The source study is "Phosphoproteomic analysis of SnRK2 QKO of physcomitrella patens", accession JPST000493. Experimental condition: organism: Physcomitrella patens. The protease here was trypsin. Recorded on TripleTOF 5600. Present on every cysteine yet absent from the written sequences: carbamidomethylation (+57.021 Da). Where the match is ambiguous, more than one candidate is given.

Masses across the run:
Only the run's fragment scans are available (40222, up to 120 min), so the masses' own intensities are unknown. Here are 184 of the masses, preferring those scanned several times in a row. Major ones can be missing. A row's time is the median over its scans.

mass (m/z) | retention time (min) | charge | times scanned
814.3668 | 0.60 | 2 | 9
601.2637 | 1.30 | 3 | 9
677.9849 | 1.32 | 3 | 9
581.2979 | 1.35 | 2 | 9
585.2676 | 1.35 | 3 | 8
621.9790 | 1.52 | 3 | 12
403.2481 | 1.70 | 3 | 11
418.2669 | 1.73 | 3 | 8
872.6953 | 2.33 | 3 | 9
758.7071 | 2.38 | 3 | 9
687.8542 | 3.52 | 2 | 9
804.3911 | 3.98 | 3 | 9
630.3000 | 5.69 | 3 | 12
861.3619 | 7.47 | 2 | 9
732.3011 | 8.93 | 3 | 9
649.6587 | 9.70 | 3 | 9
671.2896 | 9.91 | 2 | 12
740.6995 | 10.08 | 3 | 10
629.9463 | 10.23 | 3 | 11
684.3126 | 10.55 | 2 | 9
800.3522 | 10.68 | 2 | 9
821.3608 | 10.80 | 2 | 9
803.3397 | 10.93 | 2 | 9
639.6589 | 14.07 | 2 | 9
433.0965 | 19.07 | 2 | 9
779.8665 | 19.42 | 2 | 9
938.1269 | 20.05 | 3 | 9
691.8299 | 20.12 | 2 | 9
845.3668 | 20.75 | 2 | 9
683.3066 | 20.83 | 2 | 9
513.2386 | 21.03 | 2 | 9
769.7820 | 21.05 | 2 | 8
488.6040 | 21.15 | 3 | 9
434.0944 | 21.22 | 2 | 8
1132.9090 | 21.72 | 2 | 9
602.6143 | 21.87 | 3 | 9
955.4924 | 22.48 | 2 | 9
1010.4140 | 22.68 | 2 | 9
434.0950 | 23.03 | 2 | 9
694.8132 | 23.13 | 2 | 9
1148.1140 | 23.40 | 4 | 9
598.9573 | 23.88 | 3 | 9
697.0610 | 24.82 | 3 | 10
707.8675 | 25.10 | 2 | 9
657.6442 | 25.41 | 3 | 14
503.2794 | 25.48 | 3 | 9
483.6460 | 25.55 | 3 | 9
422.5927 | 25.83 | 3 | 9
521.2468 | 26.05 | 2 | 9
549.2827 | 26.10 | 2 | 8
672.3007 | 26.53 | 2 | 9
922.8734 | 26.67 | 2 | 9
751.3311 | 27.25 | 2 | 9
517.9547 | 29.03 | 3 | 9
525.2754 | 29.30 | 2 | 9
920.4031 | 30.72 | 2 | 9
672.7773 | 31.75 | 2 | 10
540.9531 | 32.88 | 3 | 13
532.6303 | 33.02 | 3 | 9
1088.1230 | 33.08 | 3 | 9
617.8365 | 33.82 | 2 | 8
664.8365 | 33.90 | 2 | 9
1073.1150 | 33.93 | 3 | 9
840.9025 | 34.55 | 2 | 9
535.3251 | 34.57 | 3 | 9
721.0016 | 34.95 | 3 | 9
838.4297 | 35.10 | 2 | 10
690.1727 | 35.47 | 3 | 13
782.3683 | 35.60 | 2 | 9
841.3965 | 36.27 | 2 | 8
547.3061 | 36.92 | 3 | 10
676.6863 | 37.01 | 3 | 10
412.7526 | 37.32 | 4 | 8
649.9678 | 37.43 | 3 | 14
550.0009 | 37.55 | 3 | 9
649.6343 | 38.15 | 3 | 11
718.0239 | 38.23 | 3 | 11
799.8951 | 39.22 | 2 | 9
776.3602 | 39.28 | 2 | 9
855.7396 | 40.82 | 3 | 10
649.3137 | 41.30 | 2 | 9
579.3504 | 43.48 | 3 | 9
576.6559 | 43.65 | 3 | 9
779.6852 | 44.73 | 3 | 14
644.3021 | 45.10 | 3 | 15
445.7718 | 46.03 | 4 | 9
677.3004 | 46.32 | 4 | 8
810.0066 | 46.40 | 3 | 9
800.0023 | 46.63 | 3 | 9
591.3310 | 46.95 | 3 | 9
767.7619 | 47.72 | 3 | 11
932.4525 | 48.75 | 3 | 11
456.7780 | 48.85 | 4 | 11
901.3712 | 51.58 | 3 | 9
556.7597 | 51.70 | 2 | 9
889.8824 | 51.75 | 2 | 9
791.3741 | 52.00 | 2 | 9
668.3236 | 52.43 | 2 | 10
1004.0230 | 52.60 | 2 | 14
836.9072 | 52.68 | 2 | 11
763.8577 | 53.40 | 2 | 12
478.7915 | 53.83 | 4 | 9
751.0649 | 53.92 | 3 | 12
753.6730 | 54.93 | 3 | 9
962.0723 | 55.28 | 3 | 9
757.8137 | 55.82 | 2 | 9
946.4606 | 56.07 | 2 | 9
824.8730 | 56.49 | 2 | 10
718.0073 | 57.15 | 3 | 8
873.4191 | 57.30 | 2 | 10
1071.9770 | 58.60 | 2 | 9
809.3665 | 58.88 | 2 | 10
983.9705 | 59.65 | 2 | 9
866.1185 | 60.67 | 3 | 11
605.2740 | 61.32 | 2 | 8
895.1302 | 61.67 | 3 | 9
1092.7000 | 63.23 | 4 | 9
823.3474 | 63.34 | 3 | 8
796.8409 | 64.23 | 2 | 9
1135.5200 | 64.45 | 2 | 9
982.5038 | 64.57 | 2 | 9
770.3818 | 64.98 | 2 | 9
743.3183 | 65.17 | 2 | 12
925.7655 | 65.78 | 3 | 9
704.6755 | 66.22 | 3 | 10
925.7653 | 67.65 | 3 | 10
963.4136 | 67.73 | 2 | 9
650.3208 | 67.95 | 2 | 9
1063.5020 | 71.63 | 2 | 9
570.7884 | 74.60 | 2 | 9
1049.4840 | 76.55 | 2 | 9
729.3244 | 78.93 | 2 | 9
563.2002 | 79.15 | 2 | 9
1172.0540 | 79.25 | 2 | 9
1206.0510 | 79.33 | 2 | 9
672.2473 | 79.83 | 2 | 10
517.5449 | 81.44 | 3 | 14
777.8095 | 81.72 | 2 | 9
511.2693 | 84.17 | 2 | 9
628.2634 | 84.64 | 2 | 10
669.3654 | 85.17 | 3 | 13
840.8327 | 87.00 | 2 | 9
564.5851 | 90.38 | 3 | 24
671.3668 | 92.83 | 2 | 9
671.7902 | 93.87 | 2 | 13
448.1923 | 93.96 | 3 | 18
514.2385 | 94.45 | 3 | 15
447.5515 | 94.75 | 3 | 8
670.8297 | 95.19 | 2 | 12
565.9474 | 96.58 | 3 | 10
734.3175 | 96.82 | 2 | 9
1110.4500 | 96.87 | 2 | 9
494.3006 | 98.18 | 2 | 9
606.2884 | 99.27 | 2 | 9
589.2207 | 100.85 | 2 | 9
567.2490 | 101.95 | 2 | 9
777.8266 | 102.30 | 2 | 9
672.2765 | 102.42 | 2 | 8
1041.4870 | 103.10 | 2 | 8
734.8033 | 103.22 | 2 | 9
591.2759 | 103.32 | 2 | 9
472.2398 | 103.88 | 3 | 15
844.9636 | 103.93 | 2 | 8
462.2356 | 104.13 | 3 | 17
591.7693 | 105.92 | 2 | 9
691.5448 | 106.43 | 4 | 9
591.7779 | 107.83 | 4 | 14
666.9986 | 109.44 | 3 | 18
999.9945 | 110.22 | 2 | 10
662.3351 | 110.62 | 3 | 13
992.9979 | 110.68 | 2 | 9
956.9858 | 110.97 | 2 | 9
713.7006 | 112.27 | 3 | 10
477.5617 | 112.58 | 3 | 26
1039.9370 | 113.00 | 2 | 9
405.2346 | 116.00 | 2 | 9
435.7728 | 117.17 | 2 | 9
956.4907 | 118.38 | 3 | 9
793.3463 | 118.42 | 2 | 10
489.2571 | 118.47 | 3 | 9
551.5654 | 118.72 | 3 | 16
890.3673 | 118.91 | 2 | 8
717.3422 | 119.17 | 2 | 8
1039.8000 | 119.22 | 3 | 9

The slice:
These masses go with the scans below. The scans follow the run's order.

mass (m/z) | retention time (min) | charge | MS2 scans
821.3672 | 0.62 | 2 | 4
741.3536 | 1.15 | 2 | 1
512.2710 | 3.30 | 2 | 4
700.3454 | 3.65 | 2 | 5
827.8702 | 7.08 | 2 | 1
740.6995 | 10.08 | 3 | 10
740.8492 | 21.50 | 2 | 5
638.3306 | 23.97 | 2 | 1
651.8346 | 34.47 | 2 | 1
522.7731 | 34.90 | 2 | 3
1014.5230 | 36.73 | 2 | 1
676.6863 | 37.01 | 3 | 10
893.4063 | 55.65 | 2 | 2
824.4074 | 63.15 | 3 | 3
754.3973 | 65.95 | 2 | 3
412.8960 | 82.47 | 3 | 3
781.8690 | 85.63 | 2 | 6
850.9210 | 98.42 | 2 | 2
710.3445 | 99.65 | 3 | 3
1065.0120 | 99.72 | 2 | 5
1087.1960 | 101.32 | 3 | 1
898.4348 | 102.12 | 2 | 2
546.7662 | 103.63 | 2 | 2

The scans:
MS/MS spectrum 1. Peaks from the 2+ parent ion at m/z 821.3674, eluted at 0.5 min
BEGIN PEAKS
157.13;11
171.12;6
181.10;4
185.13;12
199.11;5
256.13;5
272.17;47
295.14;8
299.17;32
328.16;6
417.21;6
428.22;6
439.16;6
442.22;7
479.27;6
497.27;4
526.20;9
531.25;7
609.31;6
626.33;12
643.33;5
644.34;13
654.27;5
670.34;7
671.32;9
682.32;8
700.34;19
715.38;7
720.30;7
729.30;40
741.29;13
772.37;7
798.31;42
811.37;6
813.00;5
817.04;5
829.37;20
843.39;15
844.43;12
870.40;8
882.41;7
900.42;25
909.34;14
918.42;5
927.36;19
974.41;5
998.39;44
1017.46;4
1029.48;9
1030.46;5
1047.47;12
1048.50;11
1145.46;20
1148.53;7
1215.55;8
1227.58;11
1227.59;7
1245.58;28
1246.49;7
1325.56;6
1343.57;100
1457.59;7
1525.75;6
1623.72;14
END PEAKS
Sequence: AINPTFAEGSQSS(ph)PR (98%)
Fragment matches: 157.13 [a2]; 181.10 [internal-PT-H2O]; 185.13 [b2]; 199.11 [internal-PT]; 272.17 [y2]; 299.17 [b3]; 417.21 [internal-PTFA]; 439.16 [y3]; 479.27 [b5-H2O]; 497.27 [b5]; 526.20 [y4]; 626.33 [b6-H2O]; 644.34 [b6]; 654.27 [y5]; 700.34 [y7-H3PO4]; 715.38 [b7]; 720.30 [y13-H2O++]; 729.30 [y13++]; 741.29 [y6]; 772.37 [precursor-H3PO4++]; 798.31 [y7]; 829.37 [y8-H3PO4]; 844.43 [b8]; 900.42 [y9-H3PO4]; 909.34 [y8-H2O]; 927.36 [y8]; 998.39 [y9]; 1047.47 [y10-H3PO4]; 1145.46 [y10]; 1148.53 [y11-H3PO4]; 1245.58 [y12-H3PO4]; 1246.49 [y11]; 1325.56 [y12-H2O]; 1343.57 [y12]; 1457.59 [y13]

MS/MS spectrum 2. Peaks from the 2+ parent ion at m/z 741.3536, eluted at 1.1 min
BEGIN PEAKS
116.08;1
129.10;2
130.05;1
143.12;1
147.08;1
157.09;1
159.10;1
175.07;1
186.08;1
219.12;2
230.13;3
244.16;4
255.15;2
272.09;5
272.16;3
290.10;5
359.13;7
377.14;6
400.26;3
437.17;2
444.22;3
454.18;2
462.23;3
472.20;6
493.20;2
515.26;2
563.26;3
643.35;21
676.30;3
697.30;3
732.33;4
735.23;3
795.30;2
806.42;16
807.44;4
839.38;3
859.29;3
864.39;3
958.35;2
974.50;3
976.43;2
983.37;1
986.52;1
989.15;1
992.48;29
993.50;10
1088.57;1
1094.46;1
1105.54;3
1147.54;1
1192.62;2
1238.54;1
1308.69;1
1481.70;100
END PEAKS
Sequence: SSDSIWYGADRPK (99%)
Fragment matches: 129.10 [y1-H2O]; 147.08 [a2]; 175.07 [b2]; 244.16 [y2]; 272.09 [b3-H2O]; 290.10 [b3]; 359.13 [b4-H2O]; 400.26 [y3]; 472.20 [b5-H2O]; 643.35 [y6]; 676.30 [b6]; 806.42 [y7]; 974.50 [y8-H2O]; 992.48 [y8]; 1088.57 [y9-NH3]; 1192.62 [y10]; 1238.54 [b11]; 1481.70 [precursor]

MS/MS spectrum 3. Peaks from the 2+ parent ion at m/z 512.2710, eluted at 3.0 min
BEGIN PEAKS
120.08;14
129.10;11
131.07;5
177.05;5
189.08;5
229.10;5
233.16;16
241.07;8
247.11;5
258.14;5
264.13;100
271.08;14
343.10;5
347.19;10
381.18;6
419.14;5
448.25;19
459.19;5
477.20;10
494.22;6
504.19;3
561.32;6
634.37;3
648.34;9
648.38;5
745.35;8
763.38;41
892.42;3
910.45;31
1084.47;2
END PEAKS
Sequence: IFDSITAEK (99%)
Fragment matches: 120.08 [imm(F)]; 129.10 [y1-H2O]; 233.16 [a2]; 258.14 [y2-H2O]; 347.19 [y3]; 448.25 [y4]; 561.32 [y5]; 763.38 [y7]; 892.42 [y8-H2O]; 910.45 [y8]

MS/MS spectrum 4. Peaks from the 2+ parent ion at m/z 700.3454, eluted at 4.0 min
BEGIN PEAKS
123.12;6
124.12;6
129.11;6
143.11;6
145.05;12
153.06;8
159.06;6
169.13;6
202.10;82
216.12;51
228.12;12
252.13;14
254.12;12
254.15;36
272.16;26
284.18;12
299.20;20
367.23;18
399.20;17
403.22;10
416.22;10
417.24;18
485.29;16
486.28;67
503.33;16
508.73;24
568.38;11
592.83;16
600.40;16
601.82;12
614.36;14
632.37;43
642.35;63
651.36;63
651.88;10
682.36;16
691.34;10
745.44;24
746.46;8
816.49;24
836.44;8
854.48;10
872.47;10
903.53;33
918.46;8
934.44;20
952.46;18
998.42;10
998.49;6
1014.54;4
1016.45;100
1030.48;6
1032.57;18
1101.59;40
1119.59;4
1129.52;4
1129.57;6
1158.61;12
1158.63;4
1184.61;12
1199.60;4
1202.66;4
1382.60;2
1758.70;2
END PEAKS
Sequence: VT(ph)SESALESLRK (75%); VTS(ph)ESALESLRK (25%)
Localization is not certain.
Fragment matches, assuming the first: 254.15 [internal-SAL-H2O]; 272.16 [internal-SAL]; 503.33 [y4]; 601.82 [y11-H3PO4++]; 614.36 [y5-H2O]; 632.37 [y5]; 651.36 [precursor-H3PO4++]; 691.34 [precursor-H2O++]; 816.49 [y7]; 903.53 [y8]; 1032.57 [y9]; 1101.59 [y10-H2O]; 1119.59 [y10]

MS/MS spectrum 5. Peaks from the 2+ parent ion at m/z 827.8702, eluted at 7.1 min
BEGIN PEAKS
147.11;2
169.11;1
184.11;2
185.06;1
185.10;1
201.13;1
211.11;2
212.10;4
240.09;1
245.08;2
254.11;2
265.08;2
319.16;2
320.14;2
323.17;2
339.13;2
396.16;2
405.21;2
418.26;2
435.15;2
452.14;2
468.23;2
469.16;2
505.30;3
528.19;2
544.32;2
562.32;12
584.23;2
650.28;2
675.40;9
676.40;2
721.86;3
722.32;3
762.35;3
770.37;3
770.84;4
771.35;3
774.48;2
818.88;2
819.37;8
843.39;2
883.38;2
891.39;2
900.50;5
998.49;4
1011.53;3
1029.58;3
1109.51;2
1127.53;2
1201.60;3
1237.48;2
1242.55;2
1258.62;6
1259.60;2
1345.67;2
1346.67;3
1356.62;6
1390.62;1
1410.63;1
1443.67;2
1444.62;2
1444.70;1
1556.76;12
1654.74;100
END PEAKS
Sequence: NPSGGDEGS(ph)VLGSGTLK (99%)
Fragment matches: 147.11 [y1]; 184.11 [a2]; 212.10 [b2]; 339.13 [b4-NH3]; 418.26 [y4]; 505.30 [y5]; 544.32 [y6-H2O]; 562.32 [y6]; 650.28 [y13++]; 675.40 [y7]; 721.86 [y16-H3PO4++]; 722.32 [y15++]; 770.84 [y16++]; 774.48 [y8]; 818.88 [precursor-H2O++]; 819.37 [precursor-NH3++]; 900.50 [y10-H3PO4]; 998.49 [y10]; 1029.58 [y11-H3PO4]; 1109.51 [y11-H2O]; 1127.53 [y11]; 1201.60 [y13-H3PO4]; 1237.48 [b13]; 1242.55 [y12]; 1258.62 [y14-H3PO4]; 1345.67 [y15-H3PO4]; 1356.62 [y14]; 1410.63 [b16-H3PO4]

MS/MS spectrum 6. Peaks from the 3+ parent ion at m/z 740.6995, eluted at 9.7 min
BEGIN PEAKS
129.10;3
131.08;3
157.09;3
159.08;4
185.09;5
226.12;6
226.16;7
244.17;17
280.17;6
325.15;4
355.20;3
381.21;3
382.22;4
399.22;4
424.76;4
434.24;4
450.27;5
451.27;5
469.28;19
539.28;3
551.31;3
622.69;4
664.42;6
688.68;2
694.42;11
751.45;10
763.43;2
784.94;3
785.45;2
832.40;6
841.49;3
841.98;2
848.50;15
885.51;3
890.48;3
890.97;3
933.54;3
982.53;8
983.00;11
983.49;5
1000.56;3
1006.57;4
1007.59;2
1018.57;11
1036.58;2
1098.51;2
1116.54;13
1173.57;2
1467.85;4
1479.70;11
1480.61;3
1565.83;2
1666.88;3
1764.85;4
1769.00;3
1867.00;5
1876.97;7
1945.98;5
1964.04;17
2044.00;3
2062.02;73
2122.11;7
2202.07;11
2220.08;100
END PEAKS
Sequence: GTPSLTPRLT(ph)PTGS(ph)PKPQPK (75%); GTPSLTPRLT(ph)PT(ph)GSPKPQPK (10%)
Localization is not certain.
Fragment matches, assuming the first: 129.10 [y1-H2O]; 131.08 [a2]; 159.08 [b2]; 185.09 [internal-PS]; 226.12 [internal-PQ]; 226.16 [y2-H2O]; 244.17 [y2]; 325.15 [b4-H2O]; 355.20 [y3-NH3]; 399.22 [internal-TPSL]; 451.27 [y4-H2O]; 469.28 [y4]; 539.28 [b6-H2O]; 694.42 [y6]; 832.40 [y14++]; 890.48 [y16-H3PO4++]; 982.53 [y18-H3PO4++]; 1006.57 [b10-H3PO4]; 1018.57 [y10-H3PO4]; 1116.54 [y10]; 1565.83 [y14-H3PO4]; 1666.88 [y15-H3PO4]; 1764.85 [y15]; 1867.00 [y17-H3PO4]; 1964.04 [y18-H3PO4]; 2044.00 [y18-H2O]; 2062.02 [y18]; 2220.08 [precursor]

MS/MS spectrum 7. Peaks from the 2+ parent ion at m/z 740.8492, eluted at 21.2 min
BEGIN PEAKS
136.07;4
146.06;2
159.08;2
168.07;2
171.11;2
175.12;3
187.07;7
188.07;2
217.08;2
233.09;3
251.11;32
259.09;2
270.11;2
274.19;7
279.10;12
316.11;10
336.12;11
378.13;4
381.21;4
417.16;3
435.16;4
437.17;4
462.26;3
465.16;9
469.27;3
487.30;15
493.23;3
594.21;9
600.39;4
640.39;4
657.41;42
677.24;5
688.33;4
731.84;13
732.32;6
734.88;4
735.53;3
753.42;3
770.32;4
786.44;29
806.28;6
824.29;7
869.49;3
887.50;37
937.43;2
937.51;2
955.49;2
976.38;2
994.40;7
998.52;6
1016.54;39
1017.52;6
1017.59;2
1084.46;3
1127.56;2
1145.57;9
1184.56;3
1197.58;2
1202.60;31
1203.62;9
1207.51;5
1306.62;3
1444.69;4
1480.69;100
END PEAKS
Sequence: DYGEETEGLNVVR (99%)
Fragment matches: 136.07 [imm(Y)]; 159.08 [internal-GE-CO]; 171.11 [internal-GL]; 175.12 [y1]; 187.07 [internal-GE]; 251.11 [a2]; 259.09 [internal-EE]; 274.19 [y2]; 279.10 [b2]; 316.11 [internal-GEE]; 336.12 [b3]; 417.16 [internal-GEET]; 437.17 [a4]; 465.16 [b4]; 487.30 [y4]; 594.21 [b5]; 600.39 [y5]; 640.39 [y6-NH3]; 657.41 [y6]; 677.24 [b6-H2O]; 731.84 [precursor-H2O++]; 786.44 [y7]; 806.28 [b7-H2O]; 824.29 [b7]; 869.49 [y8-H2O]; 887.50 [y8]; 976.38 [b9-H2O]; 994.40 [b9]; 998.52 [y9-H2O]; 1016.54 [y9]; 1127.56 [y10-H2O]; 1145.57 [y10]; 1202.60 [y11]; 1207.51 [b11]; 1480.69 [precursor]

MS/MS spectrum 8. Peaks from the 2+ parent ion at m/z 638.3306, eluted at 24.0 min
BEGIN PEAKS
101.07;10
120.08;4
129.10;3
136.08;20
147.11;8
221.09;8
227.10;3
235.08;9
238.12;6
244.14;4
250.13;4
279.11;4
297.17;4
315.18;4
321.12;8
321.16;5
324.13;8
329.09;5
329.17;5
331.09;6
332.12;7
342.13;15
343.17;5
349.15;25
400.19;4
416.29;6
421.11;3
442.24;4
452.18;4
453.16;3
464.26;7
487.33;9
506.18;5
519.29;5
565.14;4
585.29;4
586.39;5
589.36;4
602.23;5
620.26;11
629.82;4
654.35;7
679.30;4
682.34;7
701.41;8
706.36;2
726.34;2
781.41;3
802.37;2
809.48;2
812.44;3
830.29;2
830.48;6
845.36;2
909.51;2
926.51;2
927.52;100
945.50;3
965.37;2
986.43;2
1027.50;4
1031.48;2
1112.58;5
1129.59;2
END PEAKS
Sequence: YGQPEDVAGLVK (99%)
Fragment matches: 101.07 [imm(Q)]; 129.10 [y1-H2O]; 136.08 [imm(Y)]; 147.11 [y1]; 221.09 [b2]; 227.10 [internal-PE]; 321.16 [a3]; 332.12 [b3-NH3]; 349.15 [b3]; 416.29 [y4]; 464.26 [y9++]; 487.33 [y5]; 519.29 [y10-H2O++]; 586.39 [y6]; 629.82 [precursor-NH3++]; 701.41 [y7]; 812.44 [y8-H2O]; 909.51 [y9-H2O]; 927.52 [y9]; 1112.58 [y11]

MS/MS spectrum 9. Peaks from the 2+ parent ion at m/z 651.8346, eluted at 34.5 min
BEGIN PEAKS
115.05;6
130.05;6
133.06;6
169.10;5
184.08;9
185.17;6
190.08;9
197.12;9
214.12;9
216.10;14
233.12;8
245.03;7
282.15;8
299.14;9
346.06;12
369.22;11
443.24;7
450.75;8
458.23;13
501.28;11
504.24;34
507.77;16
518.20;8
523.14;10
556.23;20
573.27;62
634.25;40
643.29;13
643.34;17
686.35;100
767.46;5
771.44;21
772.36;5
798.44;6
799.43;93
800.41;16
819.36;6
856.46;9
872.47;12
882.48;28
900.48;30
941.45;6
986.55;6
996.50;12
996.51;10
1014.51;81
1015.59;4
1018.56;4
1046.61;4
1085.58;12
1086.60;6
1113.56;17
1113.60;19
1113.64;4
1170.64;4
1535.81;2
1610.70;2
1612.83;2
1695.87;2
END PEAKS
Sequence: RSVDDLITNVGGG (99%)
Fragment matches: 115.05 [y2-H2O]; 190.08 [y3]; 214.12 [internal-NV]; 216.10 [internal-TN]; 450.75 [b8++]; 458.23 [b4]; 504.24 [y6]; 507.77 [b9++]; 556.23 [b5-NH3]; 573.27 [b5]; 686.35 [b6]; 771.44 [a7]; 799.43 [b7]; 882.48 [b8-H2O]; 900.48 [b8]; 996.51 [b9-H2O]; 1014.51 [b9]; 1113.60 [b10]

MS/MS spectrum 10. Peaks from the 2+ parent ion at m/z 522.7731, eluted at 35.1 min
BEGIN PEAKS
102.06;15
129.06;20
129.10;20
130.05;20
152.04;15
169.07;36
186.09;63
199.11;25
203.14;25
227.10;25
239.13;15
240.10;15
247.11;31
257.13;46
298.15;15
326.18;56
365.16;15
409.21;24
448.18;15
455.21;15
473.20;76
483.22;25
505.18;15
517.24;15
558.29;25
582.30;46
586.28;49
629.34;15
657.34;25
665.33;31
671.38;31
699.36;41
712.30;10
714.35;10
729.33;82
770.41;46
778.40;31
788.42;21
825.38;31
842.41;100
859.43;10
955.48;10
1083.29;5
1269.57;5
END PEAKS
Sequence: no peptide assigned

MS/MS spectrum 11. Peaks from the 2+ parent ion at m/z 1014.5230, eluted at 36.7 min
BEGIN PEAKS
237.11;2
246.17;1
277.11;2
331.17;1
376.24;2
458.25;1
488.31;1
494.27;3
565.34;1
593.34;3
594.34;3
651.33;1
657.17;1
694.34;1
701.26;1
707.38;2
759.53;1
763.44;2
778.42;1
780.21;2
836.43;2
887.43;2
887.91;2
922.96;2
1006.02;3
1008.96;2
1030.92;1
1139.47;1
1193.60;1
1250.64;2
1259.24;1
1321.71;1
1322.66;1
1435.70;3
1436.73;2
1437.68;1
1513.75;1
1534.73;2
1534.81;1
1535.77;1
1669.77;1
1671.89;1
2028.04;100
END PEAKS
Sequence: LAATHVNAGVTDDQFEIVK (90%)
Fragment matches: 488.31 [y4]; 494.27 [b5]; 565.34 [a6]; 593.34 [b6]; 707.38 [b7]; 763.44 [y6]; 778.42 [b8]; 836.43 [y15++]; 1006.02 [precursor-NH3++]; 1193.60 [y10]; 1250.64 [y11]; 1435.70 [y13]; 1669.77 [b16]; 2028.04 [precursor]

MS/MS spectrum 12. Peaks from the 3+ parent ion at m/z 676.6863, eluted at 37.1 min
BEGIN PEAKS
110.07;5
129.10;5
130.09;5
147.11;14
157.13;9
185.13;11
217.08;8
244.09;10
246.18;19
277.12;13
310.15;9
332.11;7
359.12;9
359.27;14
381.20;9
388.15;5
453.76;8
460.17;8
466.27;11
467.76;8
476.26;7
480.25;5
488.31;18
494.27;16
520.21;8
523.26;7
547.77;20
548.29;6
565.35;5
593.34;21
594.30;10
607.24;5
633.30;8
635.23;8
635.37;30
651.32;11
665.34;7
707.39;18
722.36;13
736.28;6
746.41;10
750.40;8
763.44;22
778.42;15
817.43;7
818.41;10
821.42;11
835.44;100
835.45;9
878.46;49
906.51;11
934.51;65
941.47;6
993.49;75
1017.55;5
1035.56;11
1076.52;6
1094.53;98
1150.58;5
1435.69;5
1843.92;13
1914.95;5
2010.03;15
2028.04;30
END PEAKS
The same neutral mass as scan 11, in a different charge state and at about the same time. Shared peaks include scan 11's b5, b6, b7, b8, y4, y6 and y13.
Sequence: LAATHVNAGVTDDQFEIVK (99%)
Fragment matches: 110.07 [imm(H)]; 129.10 [y1-H2O]; 130.09 [y1-NH3]; 147.11 [y1]; 157.13 [a2]; 185.13 [b2]; 217.08 [internal-TD]; 244.09 [internal-DQ]; 246.18 [y2]; 277.12 [internal-FE]; 310.15 [internal-ATH]; 332.11 [internal-TDD]; 359.12 [internal-DDQ]; 359.27 [y3]; 381.20 [b8-NH3++]; 466.27 [a5]; 467.76 [b10++]; 476.26 [b5-H2O]; 488.31 [y4]; 494.27 [b5]; 520.21 [internal-DQFE]; 547.77 [y9++]; 565.35 [a6]; 593.34 [b6]; 633.30 [b13++]; 635.37 [y5]; 707.39 [b7]; 746.41 [y6-NH3]; 763.44 [y6]; 778.42 [b8]; 817.43 [b9-H2O]; 818.41 [b9-NH3]; 835.44 [b9]; 878.46 [y7]; 906.51 [a10]; 934.51 [b10]; 941.47 [b18++]; 993.49 [y8]; 1017.55 [b11-H2O]; 1035.56 [b11]; 1076.52 [y9-H2O]; 1094.53 [y9]; 1150.58 [b12]; 1435.69 [y13]; 1843.92 [y17]; 1914.95 [y18]; 2028.04 [precursor]

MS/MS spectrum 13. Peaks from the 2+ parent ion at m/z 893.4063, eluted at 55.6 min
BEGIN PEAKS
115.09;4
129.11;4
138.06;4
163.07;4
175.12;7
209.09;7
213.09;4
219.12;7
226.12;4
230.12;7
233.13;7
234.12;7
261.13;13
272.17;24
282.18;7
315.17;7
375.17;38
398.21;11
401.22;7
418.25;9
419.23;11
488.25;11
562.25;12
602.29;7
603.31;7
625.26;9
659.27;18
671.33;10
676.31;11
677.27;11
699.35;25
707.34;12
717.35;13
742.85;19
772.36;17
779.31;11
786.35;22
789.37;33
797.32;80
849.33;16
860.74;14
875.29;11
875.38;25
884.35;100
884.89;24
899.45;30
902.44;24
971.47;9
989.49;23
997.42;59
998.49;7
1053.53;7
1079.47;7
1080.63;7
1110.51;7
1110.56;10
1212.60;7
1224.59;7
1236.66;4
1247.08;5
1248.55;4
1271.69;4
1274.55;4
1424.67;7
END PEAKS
Sequence: VSDPYNILSPSSSS(ph)PR (70%); VSDPYNILSPSSS(ph)SPR (10%); VSDPYNILSPSS(ph)SSPR (10%)
Localization is not certain.
Fragment matches, assuming the first: 175.12 [y1]; 213.09 [internal-DP]; 272.17 [y2]; 375.17 [internal-PYN]; 488.25 [internal-PYNI]; 562.25 [b5]; 602.29 [y6-H3PO4]; 659.27 [b6-NH3]; 676.31 [b6]; 699.35 [y7-H3PO4]; 742.85 [y13++]; 772.36 [b7-NH3]; 779.31 [y7-H2O]; 789.37 [b7]; 797.32 [y7]; 884.35 [y8]; 884.89 [precursor-NH3++]; 899.45 [y9-H3PO4]; 971.47 [b9-H2O]; 989.49 [b9]; 997.42 [y9]; 1110.51 [y10]

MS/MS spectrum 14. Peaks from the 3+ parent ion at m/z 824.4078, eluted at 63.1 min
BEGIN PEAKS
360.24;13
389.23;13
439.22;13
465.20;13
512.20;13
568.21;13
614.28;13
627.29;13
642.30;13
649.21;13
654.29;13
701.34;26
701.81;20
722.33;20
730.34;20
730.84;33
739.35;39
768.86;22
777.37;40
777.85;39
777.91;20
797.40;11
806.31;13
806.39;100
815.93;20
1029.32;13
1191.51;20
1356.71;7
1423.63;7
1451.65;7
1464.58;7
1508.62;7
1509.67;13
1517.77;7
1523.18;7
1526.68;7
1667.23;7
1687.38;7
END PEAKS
Sequence: no reliable match

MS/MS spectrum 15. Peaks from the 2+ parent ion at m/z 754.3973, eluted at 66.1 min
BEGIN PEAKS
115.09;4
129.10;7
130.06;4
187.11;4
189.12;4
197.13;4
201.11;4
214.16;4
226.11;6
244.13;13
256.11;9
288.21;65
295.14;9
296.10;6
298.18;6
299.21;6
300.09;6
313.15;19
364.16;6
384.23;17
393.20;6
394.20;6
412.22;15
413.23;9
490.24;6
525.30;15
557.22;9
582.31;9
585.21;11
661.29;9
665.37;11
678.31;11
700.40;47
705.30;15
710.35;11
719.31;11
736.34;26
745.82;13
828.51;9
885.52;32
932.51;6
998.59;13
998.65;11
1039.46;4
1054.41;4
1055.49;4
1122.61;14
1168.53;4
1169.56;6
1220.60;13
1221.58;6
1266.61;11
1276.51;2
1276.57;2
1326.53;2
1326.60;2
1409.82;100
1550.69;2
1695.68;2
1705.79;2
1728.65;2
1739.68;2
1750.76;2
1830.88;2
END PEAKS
Sequence: SVS(ph)GVLGKPLSDIR (65%); S(ph)VSGVLGKPLSDIR (30%)
Localization is not certain.
Fragment matches, assuming the first: 187.11 [b2]; 288.21 [y2]; 299.21 [internal-LGK]; 313.15 [b4-H3PO4]; 412.22 [b5-H3PO4]; 525.30 [b6-H3PO4]; 700.40 [y6]; 828.51 [y7]; 885.52 [y8]; 998.59 [y9]; 1122.61 [b12-H3PO4]; 1220.60 [b12]

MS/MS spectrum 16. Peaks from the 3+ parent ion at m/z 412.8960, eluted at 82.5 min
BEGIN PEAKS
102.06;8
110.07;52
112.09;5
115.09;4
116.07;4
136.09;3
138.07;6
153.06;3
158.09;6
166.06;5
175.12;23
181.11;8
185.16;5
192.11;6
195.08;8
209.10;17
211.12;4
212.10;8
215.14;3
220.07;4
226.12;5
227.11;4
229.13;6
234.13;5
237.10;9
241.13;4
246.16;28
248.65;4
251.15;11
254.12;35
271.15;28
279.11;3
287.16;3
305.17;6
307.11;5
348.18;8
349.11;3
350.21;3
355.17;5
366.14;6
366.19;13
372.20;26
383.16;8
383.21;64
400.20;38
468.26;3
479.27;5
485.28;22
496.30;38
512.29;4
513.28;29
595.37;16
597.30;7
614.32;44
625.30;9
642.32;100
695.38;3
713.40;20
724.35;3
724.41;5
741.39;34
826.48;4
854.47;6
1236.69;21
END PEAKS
Sequence: NRELEVIHAR (90%)
Fragment matches: 102.06 [imm(E)]; 110.07 [imm(H)]; 112.09 [imm(R-NH3)]; 158.09 [y1-NH3]; 175.12 [y1]; 181.11 [internal-HA-CO]; 192.11 [y3++]; 209.10 [internal-HA]; 229.13 [y2-NH3]; 246.16 [y2]; 248.65 [y4++]; 251.15 [internal-IH]; 254.12 [b2-NH3]; 271.15 [b2]; 366.19 [y3-NH3]; 372.20 [a3]; 383.16 [b3-NH3]; 383.21 [y3]; 400.20 [b3]; 479.27 [y4-NH3]; 485.28 [a4]; 496.30 [y4]; 513.28 [b4]; 595.37 [y5]; 614.32 [a5]; 625.30 [b5-NH3]; 642.32 [b5]; 713.40 [a6]; 724.35 [b6-NH3]; 724.41 [y6]; 741.39 [b6]; 854.47 [b7]; 1236.69 [precursor]

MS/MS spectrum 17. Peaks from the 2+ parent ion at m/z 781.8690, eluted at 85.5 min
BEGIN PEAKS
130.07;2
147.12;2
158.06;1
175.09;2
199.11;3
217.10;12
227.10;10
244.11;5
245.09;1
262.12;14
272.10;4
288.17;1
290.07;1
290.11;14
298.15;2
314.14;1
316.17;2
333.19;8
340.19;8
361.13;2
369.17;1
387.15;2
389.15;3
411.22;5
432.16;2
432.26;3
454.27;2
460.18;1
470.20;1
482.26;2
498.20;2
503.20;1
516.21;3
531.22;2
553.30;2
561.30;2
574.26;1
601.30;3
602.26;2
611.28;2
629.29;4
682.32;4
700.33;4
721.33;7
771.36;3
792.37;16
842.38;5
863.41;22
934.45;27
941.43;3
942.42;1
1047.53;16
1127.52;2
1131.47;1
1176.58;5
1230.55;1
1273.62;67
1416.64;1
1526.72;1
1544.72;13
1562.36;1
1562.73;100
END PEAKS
Sequence: W(ox)SPELAAACEVWK (70%)
Fragment matches: 175.09 [a1]; 199.11 [internal-PE-CO]; 227.10 [internal-PE]; 262.12 [a2]; 272.10 [b2-H2O]; 290.11 [b2]; 316.17 [y2-NH3]; 333.19 [y2]; 340.19 [internal-PEL]; 389.15 [internal-CEV]; 411.22 [internal-PELA]; 432.26 [y3]; 460.18 [internal-ACEV]; 498.20 [b4-H2O]; 516.21 [b4]; 553.30 [internal-PELAAA]; 561.30 [y4]; 601.30 [a5]; 611.28 [b5-H2O]; 629.29 [b5]; 682.32 [b6-H2O]; 700.33 [b6]; 721.33 [y5]; 771.36 [b7]; 792.37 [y6]; 863.41 [y7]; 934.45 [y8]; 1047.53 [y9]; 1131.47 [b10]; 1176.58 [y10]; 1230.55 [b11]; 1273.62 [y11]; 1416.64 [b12]; 1562.73 [precursor]

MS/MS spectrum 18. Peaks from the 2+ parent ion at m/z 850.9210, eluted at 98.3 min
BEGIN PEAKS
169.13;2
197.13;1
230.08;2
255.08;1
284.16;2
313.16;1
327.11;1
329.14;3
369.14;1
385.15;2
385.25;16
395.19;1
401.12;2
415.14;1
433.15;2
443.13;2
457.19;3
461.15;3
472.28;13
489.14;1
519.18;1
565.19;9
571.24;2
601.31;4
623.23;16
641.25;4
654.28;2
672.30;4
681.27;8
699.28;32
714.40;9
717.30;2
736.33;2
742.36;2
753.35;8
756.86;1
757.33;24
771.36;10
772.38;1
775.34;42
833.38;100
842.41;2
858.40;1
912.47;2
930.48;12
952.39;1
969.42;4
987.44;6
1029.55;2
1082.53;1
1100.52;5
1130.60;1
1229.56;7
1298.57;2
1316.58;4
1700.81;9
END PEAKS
Sequence: NDVQNTVSEIESPVGL (99%)
Fragment matches: 230.08 [b2]; 284.16 [internal-SPV]; 329.14 [b3]; 385.25 [y4]; 472.28 [y5]; 571.24 [b5]; 601.31 [y6]; 654.28 [b6-H2O]; 672.30 [b6]; 714.40 [y7]; 753.35 [b7-H2O]; 771.36 [b7]; 842.41 [precursor-NH3++]; 858.40 [b8]; 912.47 [y9-H2O]; 930.48 [y9]; 969.42 [b9-H2O]; 987.44 [b9]; 1029.55 [y10]; 1082.53 [b10-H2O]; 1100.52 [b10]; 1130.60 [y11]; 1229.56 [b11]; 1298.57 [b12-H2O]; 1316.58 [b12]

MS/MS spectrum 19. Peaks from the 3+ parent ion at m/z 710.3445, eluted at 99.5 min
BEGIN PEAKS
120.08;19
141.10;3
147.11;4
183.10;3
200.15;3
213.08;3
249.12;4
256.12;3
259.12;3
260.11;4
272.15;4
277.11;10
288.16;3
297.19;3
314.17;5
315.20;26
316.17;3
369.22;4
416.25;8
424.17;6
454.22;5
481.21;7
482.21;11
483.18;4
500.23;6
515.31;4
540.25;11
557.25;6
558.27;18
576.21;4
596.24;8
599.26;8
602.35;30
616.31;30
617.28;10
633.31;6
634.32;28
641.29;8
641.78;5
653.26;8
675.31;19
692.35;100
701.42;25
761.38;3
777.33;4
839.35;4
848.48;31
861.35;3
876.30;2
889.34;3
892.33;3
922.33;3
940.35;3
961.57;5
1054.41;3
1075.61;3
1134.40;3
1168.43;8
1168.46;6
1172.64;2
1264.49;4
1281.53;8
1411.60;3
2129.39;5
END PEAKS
Sequence: FEDNFDATNNLFVSVTPAK (99%)
Fragment matches: 120.08 [imm(F)]; 147.11 [y1]; 249.12 [a2]; 277.11 [b2]; 288.16 [internal-SVT]; 297.19 [y3-H2O]; 315.20 [y3]; 416.25 [y4]; 515.31 [y5]; 602.35 [y6]; 653.26 [b5]; 701.42 [y7]; 848.48 [y8]; 961.57 [y9]; 1054.41 [b9]; 1075.61 [y10]; 1168.46 [b10]; 1172.64 [y11-NH3]; 1264.49 [b11-NH3]; 1281.53 [b11]; 1411.60 [b12-NH3]

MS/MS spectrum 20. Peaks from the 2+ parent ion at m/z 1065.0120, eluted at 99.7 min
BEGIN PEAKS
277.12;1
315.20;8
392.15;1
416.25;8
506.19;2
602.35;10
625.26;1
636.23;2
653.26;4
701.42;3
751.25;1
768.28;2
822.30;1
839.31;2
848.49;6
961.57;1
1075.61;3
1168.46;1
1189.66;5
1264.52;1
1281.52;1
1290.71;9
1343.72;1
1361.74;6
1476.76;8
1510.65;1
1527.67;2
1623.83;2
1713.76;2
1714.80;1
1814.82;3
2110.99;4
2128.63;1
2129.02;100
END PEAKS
The same neutral mass as scan 19, in a different charge state and at about the same time. Recurring here: scan 19's b11, y3, y4, y6, y7, y8, y9 and y10.
Sequence: FEDNFDATNNLFVSVTPAK (99%)
Fragment matches: 277.12 [b2]; 315.20 [y3]; 392.15 [b3]; 416.25 [y4]; 506.19 [b4]; 602.35 [y6]; 625.26 [a5]; 636.23 [b5-NH3]; 653.26 [b5]; 701.42 [y7]; 751.25 [b6-NH3]; 768.28 [b6]; 822.30 [b7-NH3]; 839.31 [b7]; 848.49 [y8]; 961.57 [y9]; 1075.61 [y10]; 1168.46 [b10]; 1189.66 [y11]; 1264.52 [b11-NH3]; 1281.52 [b11]; 1290.71 [y12]; 1343.72 [y13-H2O]; 1361.74 [y13]; 1476.76 [y14]; 1510.65 [b13-NH3]; 1527.67 [b13]; 1623.83 [y15]; 1713.76 [b15]; 1814.82 [b16]; 2129.02 [precursor]

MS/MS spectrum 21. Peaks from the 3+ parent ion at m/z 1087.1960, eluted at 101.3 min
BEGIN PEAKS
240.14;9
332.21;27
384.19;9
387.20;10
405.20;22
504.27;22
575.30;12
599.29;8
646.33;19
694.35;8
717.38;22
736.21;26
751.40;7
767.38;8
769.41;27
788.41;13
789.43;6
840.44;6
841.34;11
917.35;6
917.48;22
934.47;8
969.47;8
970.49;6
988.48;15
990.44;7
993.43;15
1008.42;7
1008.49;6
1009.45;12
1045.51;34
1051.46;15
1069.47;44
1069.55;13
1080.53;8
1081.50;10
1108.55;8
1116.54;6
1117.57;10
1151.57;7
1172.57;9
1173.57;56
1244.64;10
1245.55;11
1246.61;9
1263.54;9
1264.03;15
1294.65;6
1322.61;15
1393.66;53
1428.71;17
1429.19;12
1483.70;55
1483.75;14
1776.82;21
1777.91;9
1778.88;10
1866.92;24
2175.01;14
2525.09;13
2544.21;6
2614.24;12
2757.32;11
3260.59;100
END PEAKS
Sequence: LQEDLGITAM(ox)SFAPSGAAPAAAGAGAEAAAAVEEK (90%)
Fragment matches: 240.14 [internal-AAP]; 384.19 [internal-PSGAA]; 405.20 [y3]; 504.27 [y4]; 575.30 [y5]; 646.33 [y6]; 717.38 [y7]; 751.40 [b7-H2O]; 769.41 [b7]; 788.41 [y8]; 969.47 [y23++]; 970.49 [y10-H2O]; 988.48 [y10]; 1045.51 [y11]; 1081.50 [precursor-NH3+++]; 1116.54 [y12]; 1173.57 [y13]; 1244.64 [y14]; 1322.61 [b12]; 1393.66 [b13]; 1483.75 [y17]; 1776.82 [b18]; 1866.92 [y22]; 2614.24 [b29]; 2757.32 [y31-NH3]

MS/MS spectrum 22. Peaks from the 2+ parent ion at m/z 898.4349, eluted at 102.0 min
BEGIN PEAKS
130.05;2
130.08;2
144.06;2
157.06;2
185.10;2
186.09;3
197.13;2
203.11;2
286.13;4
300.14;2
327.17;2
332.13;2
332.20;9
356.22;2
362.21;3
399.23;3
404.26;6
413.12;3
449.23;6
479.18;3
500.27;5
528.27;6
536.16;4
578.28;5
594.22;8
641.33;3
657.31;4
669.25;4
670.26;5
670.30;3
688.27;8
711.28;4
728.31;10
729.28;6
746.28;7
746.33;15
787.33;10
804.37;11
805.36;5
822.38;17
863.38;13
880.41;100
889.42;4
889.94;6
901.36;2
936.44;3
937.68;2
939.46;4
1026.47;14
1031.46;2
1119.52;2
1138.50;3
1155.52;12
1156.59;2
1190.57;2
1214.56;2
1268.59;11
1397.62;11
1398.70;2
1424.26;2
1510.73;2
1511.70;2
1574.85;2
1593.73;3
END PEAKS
Sequence: DGILELESFDVESGSAK (99%)
Fragment matches: 362.21 [y4]; 399.23 [b4]; 449.23 [y5]; 479.18 [internal-ESFD]; 528.27 [b5]; 578.28 [y6]; 889.42 [precursor-H2O++]; 889.94 [precursor-NH3++]; 939.46 [y9]; 1026.47 [y10]; 1119.52 [b10]; 1138.50 [y11-NH3]; 1155.52 [y11]; 1268.59 [y12]; 1397.62 [y13]; 1510.73 [y14]

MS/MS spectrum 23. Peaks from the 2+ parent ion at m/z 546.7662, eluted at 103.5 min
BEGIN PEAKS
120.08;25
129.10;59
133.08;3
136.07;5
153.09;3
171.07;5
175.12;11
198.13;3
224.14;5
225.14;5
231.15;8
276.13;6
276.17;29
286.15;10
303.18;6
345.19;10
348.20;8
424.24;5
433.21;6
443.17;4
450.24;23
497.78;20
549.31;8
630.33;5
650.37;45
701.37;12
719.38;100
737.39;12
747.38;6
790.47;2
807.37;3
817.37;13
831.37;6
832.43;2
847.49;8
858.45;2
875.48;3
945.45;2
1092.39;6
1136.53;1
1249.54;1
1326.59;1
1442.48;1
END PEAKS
Sequence: FKS(ph)TVFQR (99%)
Fragment matches: 120.08 [imm(F)]; 175.12 [y1]; 276.17 [b2]; 286.15 [y2-NH3]; 303.18 [y2]; 345.19 [b3-H3PO4]; 424.24 [y7-H3PO4++]; 433.21 [y3-NH3]; 443.17 [b3]; 450.24 [y3]; 497.78 [precursor-H3PO4++]; 549.31 [y4]; 650.37 [y5]; 719.38 [y6-H3PO4]; 817.37 [y6]; 847.49 [y7-H3PO4]; 945.45 [y7]

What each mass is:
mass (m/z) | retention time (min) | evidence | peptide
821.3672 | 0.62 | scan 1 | AINPTFAEGSQSS(ph)PR
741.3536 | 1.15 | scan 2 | SSDSIWYGADRPK
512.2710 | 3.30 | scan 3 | IFDSITAEK
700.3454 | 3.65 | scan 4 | VT(ph)SESALESLRK (site uncertain)
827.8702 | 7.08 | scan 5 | NPSGGDEGS(ph)VLGSGTLK
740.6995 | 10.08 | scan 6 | GTPSLTPRLT(ph)PTGS(ph)PKPQPK (site uncertain)
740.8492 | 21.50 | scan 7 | DYGEETEGLNVVR
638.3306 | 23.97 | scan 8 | YGQPEDVAGLVK
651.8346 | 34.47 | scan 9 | RSVDDLITNVGGG
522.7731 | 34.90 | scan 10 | unlabelled
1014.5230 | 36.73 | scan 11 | LAATHVNAGVTDDQFEIVK
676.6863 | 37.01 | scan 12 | LAATHVNAGVTDDQFEIVK
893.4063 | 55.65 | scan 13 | VSDPYNILSPSSSS(ph)PR (site uncertain)
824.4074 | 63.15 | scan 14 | unlabelled
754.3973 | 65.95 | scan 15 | SVS(ph)GVLGKPLSDIR (site uncertain)
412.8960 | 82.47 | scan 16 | NRELEVIHAR
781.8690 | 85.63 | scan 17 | W(ox)SPELAAACEVWK (uncertain)
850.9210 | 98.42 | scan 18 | NDVQNTVSEIESPVGL
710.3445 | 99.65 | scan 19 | FEDNFDATNNLFVSVTPAK
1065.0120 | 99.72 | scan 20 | FEDNFDATNNLFVSVTPAK
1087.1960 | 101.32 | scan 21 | LQEDLGITAM(ox)SFAPSGAAPAAAGAGAEAAAAVEEK
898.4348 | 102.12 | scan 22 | DGILELESFDVESGSAK
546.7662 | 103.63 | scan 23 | FKS(ph)TVFQR